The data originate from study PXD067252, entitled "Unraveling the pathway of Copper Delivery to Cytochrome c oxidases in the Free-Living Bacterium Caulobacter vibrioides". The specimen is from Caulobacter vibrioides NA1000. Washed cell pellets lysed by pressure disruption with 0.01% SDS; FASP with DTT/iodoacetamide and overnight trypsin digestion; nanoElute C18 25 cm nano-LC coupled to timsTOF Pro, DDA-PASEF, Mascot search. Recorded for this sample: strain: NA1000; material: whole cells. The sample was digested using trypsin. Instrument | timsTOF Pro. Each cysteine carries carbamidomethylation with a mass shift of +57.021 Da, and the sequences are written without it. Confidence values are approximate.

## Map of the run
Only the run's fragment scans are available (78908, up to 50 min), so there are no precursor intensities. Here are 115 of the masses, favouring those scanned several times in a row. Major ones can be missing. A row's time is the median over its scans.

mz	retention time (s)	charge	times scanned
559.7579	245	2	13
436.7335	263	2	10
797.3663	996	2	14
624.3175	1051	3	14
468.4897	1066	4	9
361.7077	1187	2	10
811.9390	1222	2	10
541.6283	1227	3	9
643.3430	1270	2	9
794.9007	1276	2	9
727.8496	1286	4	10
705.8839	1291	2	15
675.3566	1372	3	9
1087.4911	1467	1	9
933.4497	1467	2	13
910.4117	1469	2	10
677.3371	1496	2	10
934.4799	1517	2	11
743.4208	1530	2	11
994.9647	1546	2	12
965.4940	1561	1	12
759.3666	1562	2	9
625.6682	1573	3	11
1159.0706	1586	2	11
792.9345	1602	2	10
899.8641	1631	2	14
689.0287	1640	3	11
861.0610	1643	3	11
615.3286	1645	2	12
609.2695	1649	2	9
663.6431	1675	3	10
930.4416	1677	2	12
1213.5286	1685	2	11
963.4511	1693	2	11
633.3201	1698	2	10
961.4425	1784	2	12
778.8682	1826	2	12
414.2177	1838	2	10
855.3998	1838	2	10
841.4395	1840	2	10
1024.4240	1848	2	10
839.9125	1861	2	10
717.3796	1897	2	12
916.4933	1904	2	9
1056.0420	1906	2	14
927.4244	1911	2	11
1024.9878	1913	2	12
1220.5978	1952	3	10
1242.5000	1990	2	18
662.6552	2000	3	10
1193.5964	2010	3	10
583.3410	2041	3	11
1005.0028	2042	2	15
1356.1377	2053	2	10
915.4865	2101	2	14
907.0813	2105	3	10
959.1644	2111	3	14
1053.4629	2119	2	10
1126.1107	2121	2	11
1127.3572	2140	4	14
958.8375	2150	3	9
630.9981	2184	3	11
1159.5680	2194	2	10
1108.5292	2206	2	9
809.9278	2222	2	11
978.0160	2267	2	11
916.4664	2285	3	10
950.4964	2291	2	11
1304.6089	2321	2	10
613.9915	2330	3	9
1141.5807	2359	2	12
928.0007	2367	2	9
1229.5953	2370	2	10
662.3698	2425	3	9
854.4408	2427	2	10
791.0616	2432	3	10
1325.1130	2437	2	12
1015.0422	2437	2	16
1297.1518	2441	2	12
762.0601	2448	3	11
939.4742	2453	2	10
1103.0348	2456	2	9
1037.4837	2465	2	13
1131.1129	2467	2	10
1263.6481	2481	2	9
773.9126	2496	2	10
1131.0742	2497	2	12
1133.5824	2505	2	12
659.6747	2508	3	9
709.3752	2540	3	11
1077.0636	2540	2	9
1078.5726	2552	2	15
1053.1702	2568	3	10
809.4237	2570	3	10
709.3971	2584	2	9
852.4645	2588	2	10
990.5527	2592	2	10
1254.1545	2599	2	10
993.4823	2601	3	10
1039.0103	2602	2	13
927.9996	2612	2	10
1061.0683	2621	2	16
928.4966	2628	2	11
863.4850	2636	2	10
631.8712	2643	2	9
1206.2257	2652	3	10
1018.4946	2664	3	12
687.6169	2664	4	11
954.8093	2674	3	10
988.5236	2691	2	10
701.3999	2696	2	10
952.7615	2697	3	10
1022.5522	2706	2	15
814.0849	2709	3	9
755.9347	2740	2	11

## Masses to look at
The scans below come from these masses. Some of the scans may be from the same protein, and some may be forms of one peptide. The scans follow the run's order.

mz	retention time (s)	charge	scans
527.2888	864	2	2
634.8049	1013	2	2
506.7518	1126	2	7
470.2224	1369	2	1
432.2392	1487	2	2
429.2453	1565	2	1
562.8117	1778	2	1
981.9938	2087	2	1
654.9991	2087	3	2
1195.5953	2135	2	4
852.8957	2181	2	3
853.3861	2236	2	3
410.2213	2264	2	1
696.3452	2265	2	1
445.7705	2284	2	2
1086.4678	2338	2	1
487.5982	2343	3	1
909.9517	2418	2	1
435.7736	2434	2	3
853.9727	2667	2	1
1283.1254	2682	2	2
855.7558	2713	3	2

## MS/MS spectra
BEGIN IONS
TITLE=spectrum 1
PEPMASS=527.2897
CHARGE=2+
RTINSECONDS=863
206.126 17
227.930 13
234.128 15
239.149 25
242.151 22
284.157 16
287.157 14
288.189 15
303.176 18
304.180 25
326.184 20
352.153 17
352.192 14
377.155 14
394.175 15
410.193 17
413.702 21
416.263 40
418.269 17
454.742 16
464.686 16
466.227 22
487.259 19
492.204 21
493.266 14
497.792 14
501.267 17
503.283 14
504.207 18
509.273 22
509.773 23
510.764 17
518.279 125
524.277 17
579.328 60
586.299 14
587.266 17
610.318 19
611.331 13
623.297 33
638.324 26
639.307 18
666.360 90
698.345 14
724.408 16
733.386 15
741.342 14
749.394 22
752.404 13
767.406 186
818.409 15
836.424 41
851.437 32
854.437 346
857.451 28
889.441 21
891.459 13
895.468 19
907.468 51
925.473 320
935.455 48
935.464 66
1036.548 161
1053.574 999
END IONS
Candidate peptides:
  KASTSYIQR (near certain, 99%)
From: DNA translocase FtsK (ftsK, Q9A262)
Peak labels: y2 (303.18) | int TSY (352.15) | y3 (416.26) | parent-H2O(2+) (518.28) | y4 (579.33) | a6 (610.32) | b6 (638.32) | y5 (666.36) | b7-H2O (733.39) | y6-H2O (749.39) | y6 (767.41) | y7-H2O (836.42) | y7 (854.44) | y8-H2O (907.47) | y8 (925.47) | parent (1053.57)

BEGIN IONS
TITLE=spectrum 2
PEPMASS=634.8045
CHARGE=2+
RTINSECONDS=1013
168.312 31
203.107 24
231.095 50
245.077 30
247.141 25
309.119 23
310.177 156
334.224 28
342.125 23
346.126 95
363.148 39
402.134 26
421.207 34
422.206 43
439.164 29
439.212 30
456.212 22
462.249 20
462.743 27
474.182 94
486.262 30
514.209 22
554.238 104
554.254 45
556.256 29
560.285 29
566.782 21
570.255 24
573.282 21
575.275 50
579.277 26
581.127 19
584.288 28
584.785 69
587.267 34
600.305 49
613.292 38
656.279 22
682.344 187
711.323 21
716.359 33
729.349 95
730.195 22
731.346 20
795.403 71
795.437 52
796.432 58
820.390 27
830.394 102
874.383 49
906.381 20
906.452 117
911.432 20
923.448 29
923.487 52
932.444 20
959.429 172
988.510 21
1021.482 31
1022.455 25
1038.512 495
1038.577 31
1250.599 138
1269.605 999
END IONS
Candidate peptides:
  TEDQLKDEYK (near certain, 99%)
From: Trigger factor (tig, B8GX17)
Peak labels: b2 (231.10) | int ED (245.08) | y2 (310.18) | b3 (346.13) | y3-H2O (421.21) | y3 (439.21) | y7(2+) (462.25) | b4 (474.18) | y4 (554.24) | y9-H2O(2+) (575.28) | y9(2+) (584.29) | b5 (587.27) | y5 (682.34) | y6 (795.44) | b7 (830.39) | y7-NH3 (906.45) | y7 (923.49) | b8 (959.43) | y8-NH3 (1021.48) | y8 (1038.51)

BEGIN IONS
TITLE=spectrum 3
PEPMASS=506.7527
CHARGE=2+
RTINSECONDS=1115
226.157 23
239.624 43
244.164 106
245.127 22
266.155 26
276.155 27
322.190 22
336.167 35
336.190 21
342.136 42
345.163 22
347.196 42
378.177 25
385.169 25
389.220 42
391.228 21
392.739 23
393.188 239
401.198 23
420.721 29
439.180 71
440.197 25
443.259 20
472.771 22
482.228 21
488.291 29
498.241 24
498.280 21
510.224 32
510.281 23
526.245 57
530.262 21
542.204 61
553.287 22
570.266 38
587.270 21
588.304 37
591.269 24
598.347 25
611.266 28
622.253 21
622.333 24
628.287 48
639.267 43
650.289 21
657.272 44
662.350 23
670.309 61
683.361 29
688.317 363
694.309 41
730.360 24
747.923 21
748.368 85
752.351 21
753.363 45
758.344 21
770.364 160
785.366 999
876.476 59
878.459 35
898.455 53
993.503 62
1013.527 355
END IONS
Candidate peptides:
  GGLPPEDAEK (near certain, 99%)
From: Trigger factor (tig, B8GX17)
Peak labels: y2 (276.16) | y3 (347.20) | y7(2+) (393.19) | int PPED (439.18) | parent-NH3(2+) (498.24) | int PPEDA (510.22) | y5 (591.27) | int PPEDAE (639.27) | y6-H2O (670.31) | y6 (688.32) | y7 (785.37) | y8 (898.46)
Further peaks fit a co-eluting peptide: HKEMPFPK (2+), giving y2 (244.16) | y4 (488.29) | b4 (526.25) | y6 (748.37) | b6 (770.36)

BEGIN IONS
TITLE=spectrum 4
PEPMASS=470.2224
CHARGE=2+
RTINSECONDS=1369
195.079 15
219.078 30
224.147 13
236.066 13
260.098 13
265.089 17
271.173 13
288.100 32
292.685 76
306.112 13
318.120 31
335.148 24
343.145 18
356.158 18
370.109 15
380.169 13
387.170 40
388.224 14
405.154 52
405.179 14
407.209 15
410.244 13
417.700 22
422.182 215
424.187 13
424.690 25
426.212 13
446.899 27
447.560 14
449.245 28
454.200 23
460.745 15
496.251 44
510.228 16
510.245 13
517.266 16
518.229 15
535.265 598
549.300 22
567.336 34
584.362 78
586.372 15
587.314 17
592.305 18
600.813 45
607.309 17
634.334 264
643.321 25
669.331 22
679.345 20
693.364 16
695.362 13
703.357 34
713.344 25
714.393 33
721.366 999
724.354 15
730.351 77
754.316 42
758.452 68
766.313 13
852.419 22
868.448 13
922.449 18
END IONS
Candidate peptides:
  SMSVISCR (near certain, 99%)
From: DNA translocase FtsK (ftsK, Q9A262)
Peak labels: b2 (219.08) | b3-H2O (288.10) | b3 (306.11) | y2-NH3 (318.12) | y2 (335.15) | b4-H2O (387.17) | y3-NH3 (405.15) | b4 (405.18) | y7-H2O(2+) (417.70) | y3 (422.18) | y4 (535.27) | y5 (634.33) | y6-H2O (703.36) | y6 (721.37)

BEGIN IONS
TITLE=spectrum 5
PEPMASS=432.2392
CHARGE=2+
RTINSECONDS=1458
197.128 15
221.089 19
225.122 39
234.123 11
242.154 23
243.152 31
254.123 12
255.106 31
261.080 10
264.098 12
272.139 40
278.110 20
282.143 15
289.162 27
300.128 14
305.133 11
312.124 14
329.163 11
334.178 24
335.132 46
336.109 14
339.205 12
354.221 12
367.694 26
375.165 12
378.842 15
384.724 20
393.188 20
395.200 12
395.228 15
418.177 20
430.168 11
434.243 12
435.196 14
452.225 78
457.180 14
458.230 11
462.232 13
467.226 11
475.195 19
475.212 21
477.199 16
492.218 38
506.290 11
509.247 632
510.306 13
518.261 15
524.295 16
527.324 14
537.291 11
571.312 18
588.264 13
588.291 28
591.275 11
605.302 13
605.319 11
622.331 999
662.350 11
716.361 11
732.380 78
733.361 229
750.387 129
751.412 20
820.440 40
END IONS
Candidate peptides:
  LQIGYNR (near certain, 99%)
From: DNA translocase FtsK (ftsK, Q9A262)
Peak labels: b2-NH3 (225.12) | y2-NH3 (272.14) | y2 (289.16) | int IGY (334.18) | int GYN (335.13) | b4-NH3 (395.23) | y3-NH3 (435.20) | y3 (452.23) | int QIGY (462.23) | y4-NH3 (492.22) | y4 (509.25) | y5-NH3 (605.30) | y5 (622.33) | y6-NH3 (733.36) | y6 (750.39)

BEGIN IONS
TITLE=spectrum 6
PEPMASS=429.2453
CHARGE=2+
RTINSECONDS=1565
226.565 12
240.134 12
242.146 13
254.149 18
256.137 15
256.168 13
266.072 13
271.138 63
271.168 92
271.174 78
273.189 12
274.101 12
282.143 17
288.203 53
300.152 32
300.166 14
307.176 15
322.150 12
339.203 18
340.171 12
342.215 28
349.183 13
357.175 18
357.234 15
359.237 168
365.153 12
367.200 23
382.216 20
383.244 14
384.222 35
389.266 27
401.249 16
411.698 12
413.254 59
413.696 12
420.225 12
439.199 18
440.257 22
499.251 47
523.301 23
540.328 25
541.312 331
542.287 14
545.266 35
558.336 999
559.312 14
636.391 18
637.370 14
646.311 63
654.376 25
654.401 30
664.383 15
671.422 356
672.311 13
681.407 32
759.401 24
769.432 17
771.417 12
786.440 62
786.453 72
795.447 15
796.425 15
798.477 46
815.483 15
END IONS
Candidate peptides:
  ADLQAALR (near certain, 99%)
From: Trigger factor (tig, B8GX17)
Peak labels: int AAL (256.17) | int QAA (271.14) | y2-NH3 (271.17) | b3-H2O (282.14) | y2 (288.20) | b3 (300.15) | y3-NH3 (342.22) | int DLQ (357.18) | y3 (359.24) | int LQAA (384.22) | y4-NH3 (413.25) | b5 (499.25) | y5-NH3 (541.31) | y5 (558.34) | y6-NH3 (654.40) | y6 (671.42) | y7-NH3 (769.43) | y7 (786.45)

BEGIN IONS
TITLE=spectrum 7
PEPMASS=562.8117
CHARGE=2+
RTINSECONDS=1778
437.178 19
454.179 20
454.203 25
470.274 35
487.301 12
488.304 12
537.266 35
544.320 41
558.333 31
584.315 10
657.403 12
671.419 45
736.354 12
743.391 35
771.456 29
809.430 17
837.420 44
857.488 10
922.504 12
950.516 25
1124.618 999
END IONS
Candidate peptides:
  [Gln->pyro-Glu]-QRADLQAALR (very likely, 90%)
From: Trigger factor (tig, B8GX17)
Peak labels: b4-NH3 (437.18) | b4 (454.20) | y5 (558.33) | y6 (671.42) | a8 (809.43) | b8 (837.42) | y8 (857.49) | a9 (922.50) | b9 (950.52) | parent (1124.62)

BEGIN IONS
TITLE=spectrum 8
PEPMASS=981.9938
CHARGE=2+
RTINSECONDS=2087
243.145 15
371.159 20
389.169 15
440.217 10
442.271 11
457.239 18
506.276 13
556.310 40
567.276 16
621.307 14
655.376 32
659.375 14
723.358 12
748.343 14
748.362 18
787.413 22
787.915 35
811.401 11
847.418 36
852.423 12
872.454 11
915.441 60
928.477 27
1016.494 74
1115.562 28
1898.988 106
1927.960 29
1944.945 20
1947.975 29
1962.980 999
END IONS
Candidate peptides:
  KNDVVVTDQELTDAIM[Oxidation]R (very likely, 90%)
From: Trigger factor (tig, B8GX17)
Peak labels: b2 (243.15) | b4-NH3 (440.22) | b4 (457.24) | y4 (506.28) | b5 (556.31) | y5 (621.31) | b6 (655.38) | y15-NH3(2+) (852.42) | parent (1962.98)
Further peaks fit a co-eluting peptide: TASEPVYVVTPEEAAAAEK (2+), giving b4 (389.17) | b8 (847.42) | y9 (915.44) | y10 (1016.49) | y11 (1115.56)

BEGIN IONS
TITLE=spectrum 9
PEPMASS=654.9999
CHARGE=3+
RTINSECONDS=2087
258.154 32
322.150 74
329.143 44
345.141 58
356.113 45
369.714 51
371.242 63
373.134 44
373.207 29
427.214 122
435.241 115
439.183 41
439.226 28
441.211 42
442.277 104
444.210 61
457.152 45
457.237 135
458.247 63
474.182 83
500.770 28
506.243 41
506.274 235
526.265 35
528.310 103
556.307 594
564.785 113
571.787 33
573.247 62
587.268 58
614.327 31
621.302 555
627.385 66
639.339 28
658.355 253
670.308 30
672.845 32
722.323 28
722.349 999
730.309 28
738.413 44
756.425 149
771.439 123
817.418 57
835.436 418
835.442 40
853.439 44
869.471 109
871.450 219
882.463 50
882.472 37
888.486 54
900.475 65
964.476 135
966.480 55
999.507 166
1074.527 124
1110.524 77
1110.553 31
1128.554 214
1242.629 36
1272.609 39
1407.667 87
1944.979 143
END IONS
Same neutral mass as scan 8, in a different charge state and at about the same time. Shared peaks include scan 8's b4, b5, y4 and y5.
Candidate peptides:
  KNDVVVTDQELTDAIM[Oxidation]R (near certain, 99%)
From: Trigger factor (tig, B8GX17)
Peak labels: y2-CH4SO (258.15) | y2 (322.15) | int NDV (329.14) | int TDQ (345.14) | b7-H2O(2+) (369.71) | y3-CH4SO (371.24) | int DQE (373.13) | y3 (435.24) | b4-H2O (439.23) | y4-CH4SO (442.28) | int VTDQ (444.21) | b4 (457.24) | int TDQE (474.18) | y4 (506.27) | a5 (528.31) | b5 (556.31) | b10(2+) (564.79) | y5 (621.30) | y6-CH4SO (658.36) | y6 (722.35) | b7-H2O (738.41) | b7 (756.43) | y7-CH4SO (771.44) | y7-H2O (817.42) | y7 (835.44) | b8-H2O (853.44) | b8 (871.45) | y8-CH4SO (900.48) | y8 (964.48) | b9 (999.51) | y9-H2O (1074.53) | b10-H2O (1110.55) | b10 (1128.55) | y12 (1407.67)

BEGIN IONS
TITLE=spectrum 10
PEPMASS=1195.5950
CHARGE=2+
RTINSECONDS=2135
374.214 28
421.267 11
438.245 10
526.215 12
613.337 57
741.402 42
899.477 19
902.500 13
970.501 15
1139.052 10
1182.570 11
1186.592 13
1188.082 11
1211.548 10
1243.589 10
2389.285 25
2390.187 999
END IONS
Candidate peptides:
  LPPLEADEDETPIAASQPAAAQR (very likely, 90%)
From: DNA translocase FtsK (ftsK, Q9A262)
Peak labels: y3 (374.21) | y6 (613.34) | y7 (741.40) | y9 (899.48) | y10 (970.50) | y22(2+) (1139.05) | parent-H2O(2+) (1186.59) | parent (2390.19)

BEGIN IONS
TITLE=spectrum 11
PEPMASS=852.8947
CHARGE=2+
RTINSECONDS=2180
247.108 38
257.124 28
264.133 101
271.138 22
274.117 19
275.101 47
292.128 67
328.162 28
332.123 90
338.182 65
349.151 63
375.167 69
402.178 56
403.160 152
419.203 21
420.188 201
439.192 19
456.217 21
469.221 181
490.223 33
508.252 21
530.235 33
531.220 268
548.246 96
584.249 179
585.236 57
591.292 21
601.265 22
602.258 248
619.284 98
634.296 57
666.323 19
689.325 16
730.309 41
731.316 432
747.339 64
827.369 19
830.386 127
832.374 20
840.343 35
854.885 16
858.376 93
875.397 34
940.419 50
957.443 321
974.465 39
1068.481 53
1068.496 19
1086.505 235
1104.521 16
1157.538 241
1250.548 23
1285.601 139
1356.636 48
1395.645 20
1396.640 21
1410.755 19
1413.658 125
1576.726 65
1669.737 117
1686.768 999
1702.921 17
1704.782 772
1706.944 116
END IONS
Candidate peptides:
  QYGAQAQQVFDMYR (near certain, 99%)
From: Trigger factor (tig, B8GX17)
Peak labels: int QQ (257.12) | a2 (264.13) | int AQA (271.14) | b2-H2O (274.12) | b2-NH3 (275.10) | b2 (292.13) | int QAQ (328.16) | b3-NH3 (332.12) | y2 (338.18) | b3 (349.15) | b4-H2O (402.18) | b4-NH3 (403.16) | b4 (420.19) | int QAQQ (456.22) | y3 (469.22) | b5-H2O (530.24) | b5-NH3 (531.22) | b5 (548.25) | y4 (584.25) | a6 (591.29) | b6-NH3 (602.26) | b6 (619.28) | y10-H2O(2+) (634.30) | b7-NH3 (730.31) | y5 (731.32) | b7 (747.34) | y6 (830.39) | b8-NH3 (858.38) | b8 (875.40) | b9-NH3 (957.44) | b9 (974.47) | y8-H2O (1068.50) | y8 (1086.51) | b10-NH3 (1104.52) | y9 (1157.54) | y10 (1285.60) | y11 (1356.64) | y12-H2O (1395.65) | y12-NH3 (1396.64) | y12 (1413.66) | y13 (1576.73) | parent (1704.78)

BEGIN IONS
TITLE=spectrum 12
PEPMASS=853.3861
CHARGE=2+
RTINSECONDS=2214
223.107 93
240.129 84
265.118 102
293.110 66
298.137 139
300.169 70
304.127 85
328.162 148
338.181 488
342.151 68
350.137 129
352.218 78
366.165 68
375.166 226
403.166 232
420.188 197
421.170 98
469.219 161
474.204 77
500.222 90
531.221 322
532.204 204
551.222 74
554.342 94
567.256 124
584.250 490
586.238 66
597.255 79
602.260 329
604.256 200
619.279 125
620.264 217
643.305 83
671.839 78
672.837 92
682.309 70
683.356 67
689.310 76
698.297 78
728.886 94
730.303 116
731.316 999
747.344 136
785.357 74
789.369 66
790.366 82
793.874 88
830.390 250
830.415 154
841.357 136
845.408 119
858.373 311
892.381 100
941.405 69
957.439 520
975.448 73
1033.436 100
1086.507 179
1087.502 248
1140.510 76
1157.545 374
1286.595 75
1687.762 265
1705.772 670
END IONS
Against scan 11, the neutral mass is about 0.98 Da heavier. Shared peaks include scan 11's y2, y3, y4, y5, y6, y8 and y9. Moved by the same mass: that scan's b2 to 293.11, b3 to 350.14, b4 to 421.17, b6 to 620.26, b9 to 975.45.
Candidate peptides:
  Q[Deamidated]YGAQAQQVFDMYR (near certain, 98%)
From: Trigger factor (tig, B8GX17)
Peak labels: a2 (265.12) | b2 (293.11) | int QAQ (328.16) | y2 (338.18) | b3 (350.14) | b4-H2O (403.17) | int YGAQ (420.19) | b4 (421.17) | y3 (469.22) | b5-H2O (531.22) | b5-NH3 (532.20) | y4 (584.25) | b6-H2O (602.26) | b6 (620.26) | y10(2+) (643.31) | b7-H2O (730.30) | y5 (731.32) | y6 (830.39) | b8-H2O (858.37) | y7-NH3 (941.41) | b9-H2O (957.44) | b9 (975.45) | y8 (1086.51) | y9-NH3 (1140.51) | y9 (1157.55)

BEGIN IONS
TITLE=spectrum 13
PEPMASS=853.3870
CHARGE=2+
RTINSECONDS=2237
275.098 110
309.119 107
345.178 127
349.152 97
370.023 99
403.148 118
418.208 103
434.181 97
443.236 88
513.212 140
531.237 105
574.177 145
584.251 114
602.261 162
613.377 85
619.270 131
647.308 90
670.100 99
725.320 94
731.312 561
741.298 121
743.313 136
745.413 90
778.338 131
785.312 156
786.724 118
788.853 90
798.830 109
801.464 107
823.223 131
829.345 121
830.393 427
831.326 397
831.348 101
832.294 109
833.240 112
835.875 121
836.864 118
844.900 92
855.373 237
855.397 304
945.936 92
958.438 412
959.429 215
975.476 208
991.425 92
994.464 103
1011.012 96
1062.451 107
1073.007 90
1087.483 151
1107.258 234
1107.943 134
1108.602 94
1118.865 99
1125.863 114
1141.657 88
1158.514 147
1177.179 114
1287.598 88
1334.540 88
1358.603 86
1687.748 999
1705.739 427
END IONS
Same precursor as scan 12 and at about the same time. A modification may sit on another residue here, which would move the fragments between the two sites. Shared peaks include scan 12's y4, y5 and y6.
Candidate peptides:
  QYGAQAQ[Deamidated]QVFDMYR (likely, 70%)
  QYGAQAQQ[Deamidated]VFDMYR (long shot, 30%)
Same sequence; the site is what is uncertain.
From: Trigger factor (tig, B8GX17)
Peak labels (best match): b2-NH3 (275.10) | b3 (349.15) | y4 (584.25) | b6-NH3 (602.26) | y5 (731.31) | y6 (830.39) | y7 (958.44) | y8 (1087.48) | y9 (1158.51)

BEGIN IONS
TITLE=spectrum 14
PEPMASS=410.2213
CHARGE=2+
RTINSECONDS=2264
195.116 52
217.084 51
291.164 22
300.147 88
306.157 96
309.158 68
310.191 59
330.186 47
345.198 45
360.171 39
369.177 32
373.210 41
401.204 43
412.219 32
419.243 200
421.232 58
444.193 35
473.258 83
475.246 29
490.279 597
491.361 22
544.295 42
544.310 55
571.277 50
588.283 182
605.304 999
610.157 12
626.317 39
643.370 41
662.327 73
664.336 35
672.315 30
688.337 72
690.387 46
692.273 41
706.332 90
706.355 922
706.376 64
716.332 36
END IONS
Candidate peptides:
  LTDAIMR (near certain, 99%)
From: Trigger factor (tig, B8GX17)
Peak labels: int TD (217.08) | y2 (306.16) | a4 (373.21) | b4 (401.20) | y3 (419.24) | y4-NH3 (473.26) | y4 (490.28) | y5-NH3 (588.28) | y5 (605.30) | y6-H2O (688.34) | y6 (706.36)

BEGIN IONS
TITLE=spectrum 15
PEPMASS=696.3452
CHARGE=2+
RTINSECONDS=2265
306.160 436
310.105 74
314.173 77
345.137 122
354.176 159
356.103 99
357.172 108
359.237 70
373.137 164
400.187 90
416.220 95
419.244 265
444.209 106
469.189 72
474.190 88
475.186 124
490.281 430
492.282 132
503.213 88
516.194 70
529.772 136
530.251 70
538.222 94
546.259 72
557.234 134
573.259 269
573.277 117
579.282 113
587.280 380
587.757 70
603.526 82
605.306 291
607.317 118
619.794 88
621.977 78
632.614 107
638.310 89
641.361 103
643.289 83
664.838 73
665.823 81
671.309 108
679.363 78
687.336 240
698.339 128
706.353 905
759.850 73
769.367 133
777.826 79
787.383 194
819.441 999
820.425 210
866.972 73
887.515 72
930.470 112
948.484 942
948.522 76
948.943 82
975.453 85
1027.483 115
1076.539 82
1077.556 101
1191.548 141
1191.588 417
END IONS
Compared with scan 14, this peptide measures about 572.25 Da heavier. The peaks in common include scan 14's y2, y3, y4, y5 and y6.
Candidate peptides:
  VTDQELTDAIMR (near certain, 99%)
From: Trigger factor (tig, B8GX17)
Peak labels: y2 (306.16) | int DQE (373.14) | y3 (419.24) | b4 (444.21) | y4 (490.28) | y9-H2O(2+) (529.77) | b5 (573.26) | y10-H2O(2+) (587.28) | y5 (605.31) | parent-H2O(2+) (687.34) | y6 (706.35) | b7-H2O (769.37) | b7 (787.38) | y7 (819.44) | y8-H2O (930.47) | y8 (948.48) | y9 (1076.54)

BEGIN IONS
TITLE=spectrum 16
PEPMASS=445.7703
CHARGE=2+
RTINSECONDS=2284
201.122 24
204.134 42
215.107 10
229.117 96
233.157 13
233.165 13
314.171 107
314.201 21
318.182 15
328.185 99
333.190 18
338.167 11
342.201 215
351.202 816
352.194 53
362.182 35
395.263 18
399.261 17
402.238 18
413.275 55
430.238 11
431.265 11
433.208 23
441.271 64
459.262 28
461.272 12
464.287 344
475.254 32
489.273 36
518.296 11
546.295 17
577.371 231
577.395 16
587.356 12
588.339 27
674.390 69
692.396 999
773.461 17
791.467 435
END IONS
Candidate peptides:
  VVDLIFGK (near certain, 99%)
From: Trigger factor (tig, B8GX17)
Peak labels: int DL-CO (201.12) | y2 (204.13) | int DL (229.12) | b3 (314.17) | int IFG (318.18) | int VDL (328.19) | y3-H2O (333.19) | int DLI (342.20) | y3 (351.20) | int LIFG (431.27) | int VDLI (441.27) | y4 (464.29) | int DLIF (489.27) | y5 (577.37) | y6-H2O (674.39) | y6 (692.40) | y7-H2O (773.46) | y7 (791.47)

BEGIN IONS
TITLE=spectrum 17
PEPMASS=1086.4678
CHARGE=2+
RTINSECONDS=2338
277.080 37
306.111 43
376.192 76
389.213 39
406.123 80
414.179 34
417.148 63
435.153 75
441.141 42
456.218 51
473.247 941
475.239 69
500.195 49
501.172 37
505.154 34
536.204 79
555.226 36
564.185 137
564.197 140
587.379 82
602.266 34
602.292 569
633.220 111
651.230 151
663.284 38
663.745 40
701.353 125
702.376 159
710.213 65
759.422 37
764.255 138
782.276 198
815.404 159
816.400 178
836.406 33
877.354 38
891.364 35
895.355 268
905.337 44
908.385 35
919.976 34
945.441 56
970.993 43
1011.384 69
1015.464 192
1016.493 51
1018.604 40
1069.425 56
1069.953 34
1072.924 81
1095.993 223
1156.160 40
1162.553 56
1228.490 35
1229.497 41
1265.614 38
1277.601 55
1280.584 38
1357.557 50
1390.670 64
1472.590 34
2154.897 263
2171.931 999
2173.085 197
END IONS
Candidate peptides:
  SAM[Oxidation]EESMLDFAENVEPNSR (near certain, 99%)
From: 2Fe-2S ferredoxin (fdxB, P37098)
Peak labels: b3 (306.11) | y3 (376.19) | b4-H2O (417.15) | b4 (435.15) | y4-NH3 (456.22) | y4 (473.25) | a5 (536.20) | b5 (564.20) | y5 (602.29) | b6-H2O (633.22) | b6 (651.23) | y6 (701.35) | b7-H2O (764.26) | b7 (782.28) | y7 (815.40) | b8-H2O (877.35) | b8 (895.36) | y9 (1015.46) | y10 (1162.55) | b11 (1228.49) | b11 iso1 (1229.50) | y11 (1277.60) | y12 (1390.67) | parent (2171.93)

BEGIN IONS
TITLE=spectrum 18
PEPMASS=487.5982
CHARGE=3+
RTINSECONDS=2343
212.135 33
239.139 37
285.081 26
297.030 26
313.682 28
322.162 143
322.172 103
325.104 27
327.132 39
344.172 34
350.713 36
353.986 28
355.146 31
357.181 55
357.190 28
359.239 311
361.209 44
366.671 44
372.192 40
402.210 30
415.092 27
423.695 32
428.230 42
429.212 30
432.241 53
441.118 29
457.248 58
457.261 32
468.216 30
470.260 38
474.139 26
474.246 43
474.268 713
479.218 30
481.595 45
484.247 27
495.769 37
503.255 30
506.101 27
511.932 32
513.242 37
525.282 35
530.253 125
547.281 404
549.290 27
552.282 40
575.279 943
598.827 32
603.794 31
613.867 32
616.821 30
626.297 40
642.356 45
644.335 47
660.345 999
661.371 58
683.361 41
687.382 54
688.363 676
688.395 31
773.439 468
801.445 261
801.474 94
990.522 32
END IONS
Candidate peptides:
  RSTTELLWDAIR (very likely, 90%)
From: DNA translocase FtsK (ftsK, Q9A262)
Peak labels: y5-NH3(2+) (322.16) | y3 (359.24) | b4-H2O (428.23) | b4-NH3 (429.21) | y4-NH3 (457.25) | y4 (474.27) | parent-H2O(3+) (481.60) | a5 (547.28) | b5 (575.28) | y11-NH3(2+) (644.34) | y5 (660.35) | b6 (688.36) | y6 (773.44) | b7 (801.45)

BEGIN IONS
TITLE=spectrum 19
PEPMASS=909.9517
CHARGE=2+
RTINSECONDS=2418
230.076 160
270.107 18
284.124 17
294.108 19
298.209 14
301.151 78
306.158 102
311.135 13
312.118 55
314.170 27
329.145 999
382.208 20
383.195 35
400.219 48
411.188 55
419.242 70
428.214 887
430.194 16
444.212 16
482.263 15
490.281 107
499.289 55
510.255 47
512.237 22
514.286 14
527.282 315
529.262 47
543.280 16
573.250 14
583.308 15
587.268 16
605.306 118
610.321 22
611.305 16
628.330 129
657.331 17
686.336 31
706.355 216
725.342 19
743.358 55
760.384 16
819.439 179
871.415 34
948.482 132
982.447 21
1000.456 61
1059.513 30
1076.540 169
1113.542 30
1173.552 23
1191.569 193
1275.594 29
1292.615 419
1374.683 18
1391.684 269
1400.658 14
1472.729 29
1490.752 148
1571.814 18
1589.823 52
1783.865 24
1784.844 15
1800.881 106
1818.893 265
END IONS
Compared with scan 15, the neutral mass is about 427.21 Da heavier. The peaks in common include that scan's y2, y3, y4, y5, y6, y7, y8 and y9. Moved by the same mass: scan 15's b4 to 871.42 (b8 here), b5 to 1000.46 (b9 here).
Candidate peptides:
  NDVVVTDQELTDAIMR (near certain, 99%)
From: Trigger factor (tig, B8GX17)
Peak labels: b2 (230.08) | a3 (301.15) | y2 (306.16) | b3-H2O (311.14) | b3-NH3 (312.12) | int DVV (314.17) | b3 (329.15) | a4 (400.22) | b4-NH3 (411.19) | y3 (419.24) | b4 (428.21) | int VTDQ (444.21) | y4 (490.28) | a5 (499.29) | b5-NH3 (510.26) | b5 (527.28) | y5 (605.31) | b6-H2O (610.32) | b6-NH3 (611.31) | b6 (628.33) | y6 (706.36) | b7-H2O (725.34) | b7 (743.36) | y7 (819.44) | b8 (871.42) | y8 (948.48) | b9-H2O (982.45) | b9 (1000.46) | y9-NH3 (1059.51) | y9 (1076.54) | b10 (1113.54) | y10-H2O (1173.55) | y10 (1191.57) | y11-NH3 (1275.59) | y11 (1292.62) | y12 (1391.68) | b13 (1400.66) | y13-H2O (1472.73) | y13 (1490.75) | y14-H2O (1571.81) | y14 (1589.82) | parent (1818.89)

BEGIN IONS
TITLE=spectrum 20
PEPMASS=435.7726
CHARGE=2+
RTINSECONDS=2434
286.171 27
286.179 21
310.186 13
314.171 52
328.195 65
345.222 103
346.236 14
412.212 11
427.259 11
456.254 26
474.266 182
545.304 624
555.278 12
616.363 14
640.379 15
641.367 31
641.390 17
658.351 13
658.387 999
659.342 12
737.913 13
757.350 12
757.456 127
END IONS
Candidate peptides:
  LVLAEIGR (near certain, 99%)
From: Trigger factor (tig, B8GX17)
Peak labels: int LAE (314.17) | y3-NH3 (328.20) | y3 (345.22) | parent-NH3(2+) (427.26) | y4-H2O (456.25) | y4 (474.27) | y5 (545.30) | y6-H2O (640.38) | y6 (658.39) | y7 (757.46)

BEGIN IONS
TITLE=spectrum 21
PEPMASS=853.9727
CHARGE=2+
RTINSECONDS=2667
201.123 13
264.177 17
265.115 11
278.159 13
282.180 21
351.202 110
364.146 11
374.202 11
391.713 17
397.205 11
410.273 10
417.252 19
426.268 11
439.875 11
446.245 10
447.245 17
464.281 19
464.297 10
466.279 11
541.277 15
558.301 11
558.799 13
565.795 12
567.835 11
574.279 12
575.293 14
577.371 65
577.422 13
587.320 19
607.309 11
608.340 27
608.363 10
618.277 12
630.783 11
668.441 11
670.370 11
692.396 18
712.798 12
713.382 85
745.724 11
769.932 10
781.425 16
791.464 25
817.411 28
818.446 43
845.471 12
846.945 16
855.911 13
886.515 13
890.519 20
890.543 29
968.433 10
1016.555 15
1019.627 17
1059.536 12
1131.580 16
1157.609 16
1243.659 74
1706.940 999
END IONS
Against scan 16, this peptide measures about 816.40 Da heavier. The peaks in common include that scan's y3, y4, y5, y6 and y7.
Candidate peptides:
  APIYEDKVVDLIFGK (near certain, 99%)
From: Trigger factor (tig, B8GX17)
Peak labels: b3 (282.18) | y3 (351.20) | y4 (464.28) | b10(2+) (565.80) | b5 (574.28) | y5 (577.37) | int PIYED (618.28) | b12-NH3(2+) (670.37) | y6 (692.40) | y12(2+) (713.38) | y13(2+) (769.93) | y7 (791.46) | b7 (817.41) | y14(2+) (818.45) | parent-NH3(2+) (845.47) | y8 (890.54) | b11 (1243.66) | parent (1706.94)

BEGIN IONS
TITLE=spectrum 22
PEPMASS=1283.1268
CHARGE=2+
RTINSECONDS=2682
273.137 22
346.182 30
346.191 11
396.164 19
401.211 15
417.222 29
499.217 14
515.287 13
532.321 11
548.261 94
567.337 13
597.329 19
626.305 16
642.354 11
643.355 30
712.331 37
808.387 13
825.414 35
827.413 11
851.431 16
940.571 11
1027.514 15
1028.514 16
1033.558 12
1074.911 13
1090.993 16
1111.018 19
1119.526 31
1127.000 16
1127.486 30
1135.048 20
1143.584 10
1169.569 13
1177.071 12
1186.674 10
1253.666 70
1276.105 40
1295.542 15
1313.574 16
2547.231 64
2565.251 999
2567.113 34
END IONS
Candidate peptides:
  TILGEQGAEQLLGQGDMLYMAGGGR (very likely, 90%)
From: DNA translocase FtsK (ftsK, Q9A262)
Peak labels: y4 (346.18) | y5 (417.22) | y6 (548.26) | b6 (642.35) | b10 (1027.51) | b10 iso1 (1028.51) | y21(2+) (1090.99) | y22-NH3(2+) (1111.02) | y22(2+) (1119.53) | y11 (1127.49) | b12 (1253.67) | y13-NH3 (1295.54) | parent (2565.25)

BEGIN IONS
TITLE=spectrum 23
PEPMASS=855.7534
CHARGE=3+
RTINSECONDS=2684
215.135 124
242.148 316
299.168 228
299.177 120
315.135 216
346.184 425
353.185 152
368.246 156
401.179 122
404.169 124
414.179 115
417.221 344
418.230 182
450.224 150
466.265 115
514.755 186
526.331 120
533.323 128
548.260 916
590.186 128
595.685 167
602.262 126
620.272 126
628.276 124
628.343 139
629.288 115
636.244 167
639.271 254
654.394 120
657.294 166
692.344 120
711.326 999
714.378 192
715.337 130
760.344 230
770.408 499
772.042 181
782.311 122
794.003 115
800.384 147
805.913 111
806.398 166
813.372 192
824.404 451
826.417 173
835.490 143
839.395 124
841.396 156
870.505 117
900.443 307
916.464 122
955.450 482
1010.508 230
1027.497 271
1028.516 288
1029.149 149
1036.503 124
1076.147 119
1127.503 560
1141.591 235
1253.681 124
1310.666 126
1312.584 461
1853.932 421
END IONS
The same neutral mass as scan 22, at another charge and at about the same time. The peaks in common include scan 22's b10, b12, y4, y5, y6 and y11.
Candidate peptides:
  TILGEQGAEQLLGQGDMLYMAGGGR (near certain, 99%)
From: DNA translocase FtsK (ftsK, Q9A262)
Peak labels: b2 (215.14) | int QL (242.15) | y4 (346.18) | y5 (417.22) | y6 (548.26) | y12(2+) (628.28) | y7 (711.33) | b8 (770.41) | y8 (824.40) | y9 (955.45) | b10 (1027.50) | y11 (1127.50) | b12 (1253.68) | y13 (1312.58)

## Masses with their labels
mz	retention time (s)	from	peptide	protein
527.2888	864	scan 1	KASTSYIQR	ftsK
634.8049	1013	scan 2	TEDQLKDEYK	tig
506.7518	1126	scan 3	GGLPPEDAEK	tig
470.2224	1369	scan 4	SMSVISCR	ftsK
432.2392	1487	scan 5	LQIGYNR	ftsK
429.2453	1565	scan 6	ADLQAALR	tig
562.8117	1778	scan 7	[Gln->pyro-Glu]-QRADLQAALR	tig
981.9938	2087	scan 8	KNDVVVTDQELTDAIM[Oxidation]R	tig
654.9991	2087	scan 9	KNDVVVTDQELTDAIM[Oxidation]R	tig
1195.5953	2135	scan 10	LPPLEADEDETPIAASQPAAAQR	ftsK
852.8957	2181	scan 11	QYGAQAQQVFDMYR	tig
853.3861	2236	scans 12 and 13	Q[Deamidated]YGAQAQQVFDMYR	tig
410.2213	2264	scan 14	LTDAIMR	tig
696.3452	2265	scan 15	VTDQELTDAIMR	tig
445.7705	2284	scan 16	VVDLIFGK	tig
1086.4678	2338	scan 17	SAM[Oxidation]EESMLDFAENVEPNSR	fdxB
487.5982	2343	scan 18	RSTTELLWDAIR	ftsK
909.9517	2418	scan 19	NDVVVTDQELTDAIMR	tig
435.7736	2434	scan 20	LVLAEIGR	tig
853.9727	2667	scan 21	APIYEDKVVDLIFGK	tig
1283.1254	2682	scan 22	TILGEQGAEQLLGQGDMLYMAGGGR	ftsK
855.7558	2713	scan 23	TILGEQGAEQLLGQGDMLYMAGGGR	ftsK

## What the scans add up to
- Scans 1, 4, 5, 10, 18, 22 and 23: 6 peptides of DNA translocase FtsK (ftsK, Q9A262). These scans cover residues 7-18, 244-266, 399-406, 675-699, 770-778 and 780-786 of its 819 residues.
- Scans 2, 3, 6, 7, 8, 9, 11, 12, 13, 14, 15, 16, 19, 20 and 21: 12 peptides of Trigger factor (tig, B8GX17). These scans cover residues 331-350, 361-385 and 389-427 of its 452 residues.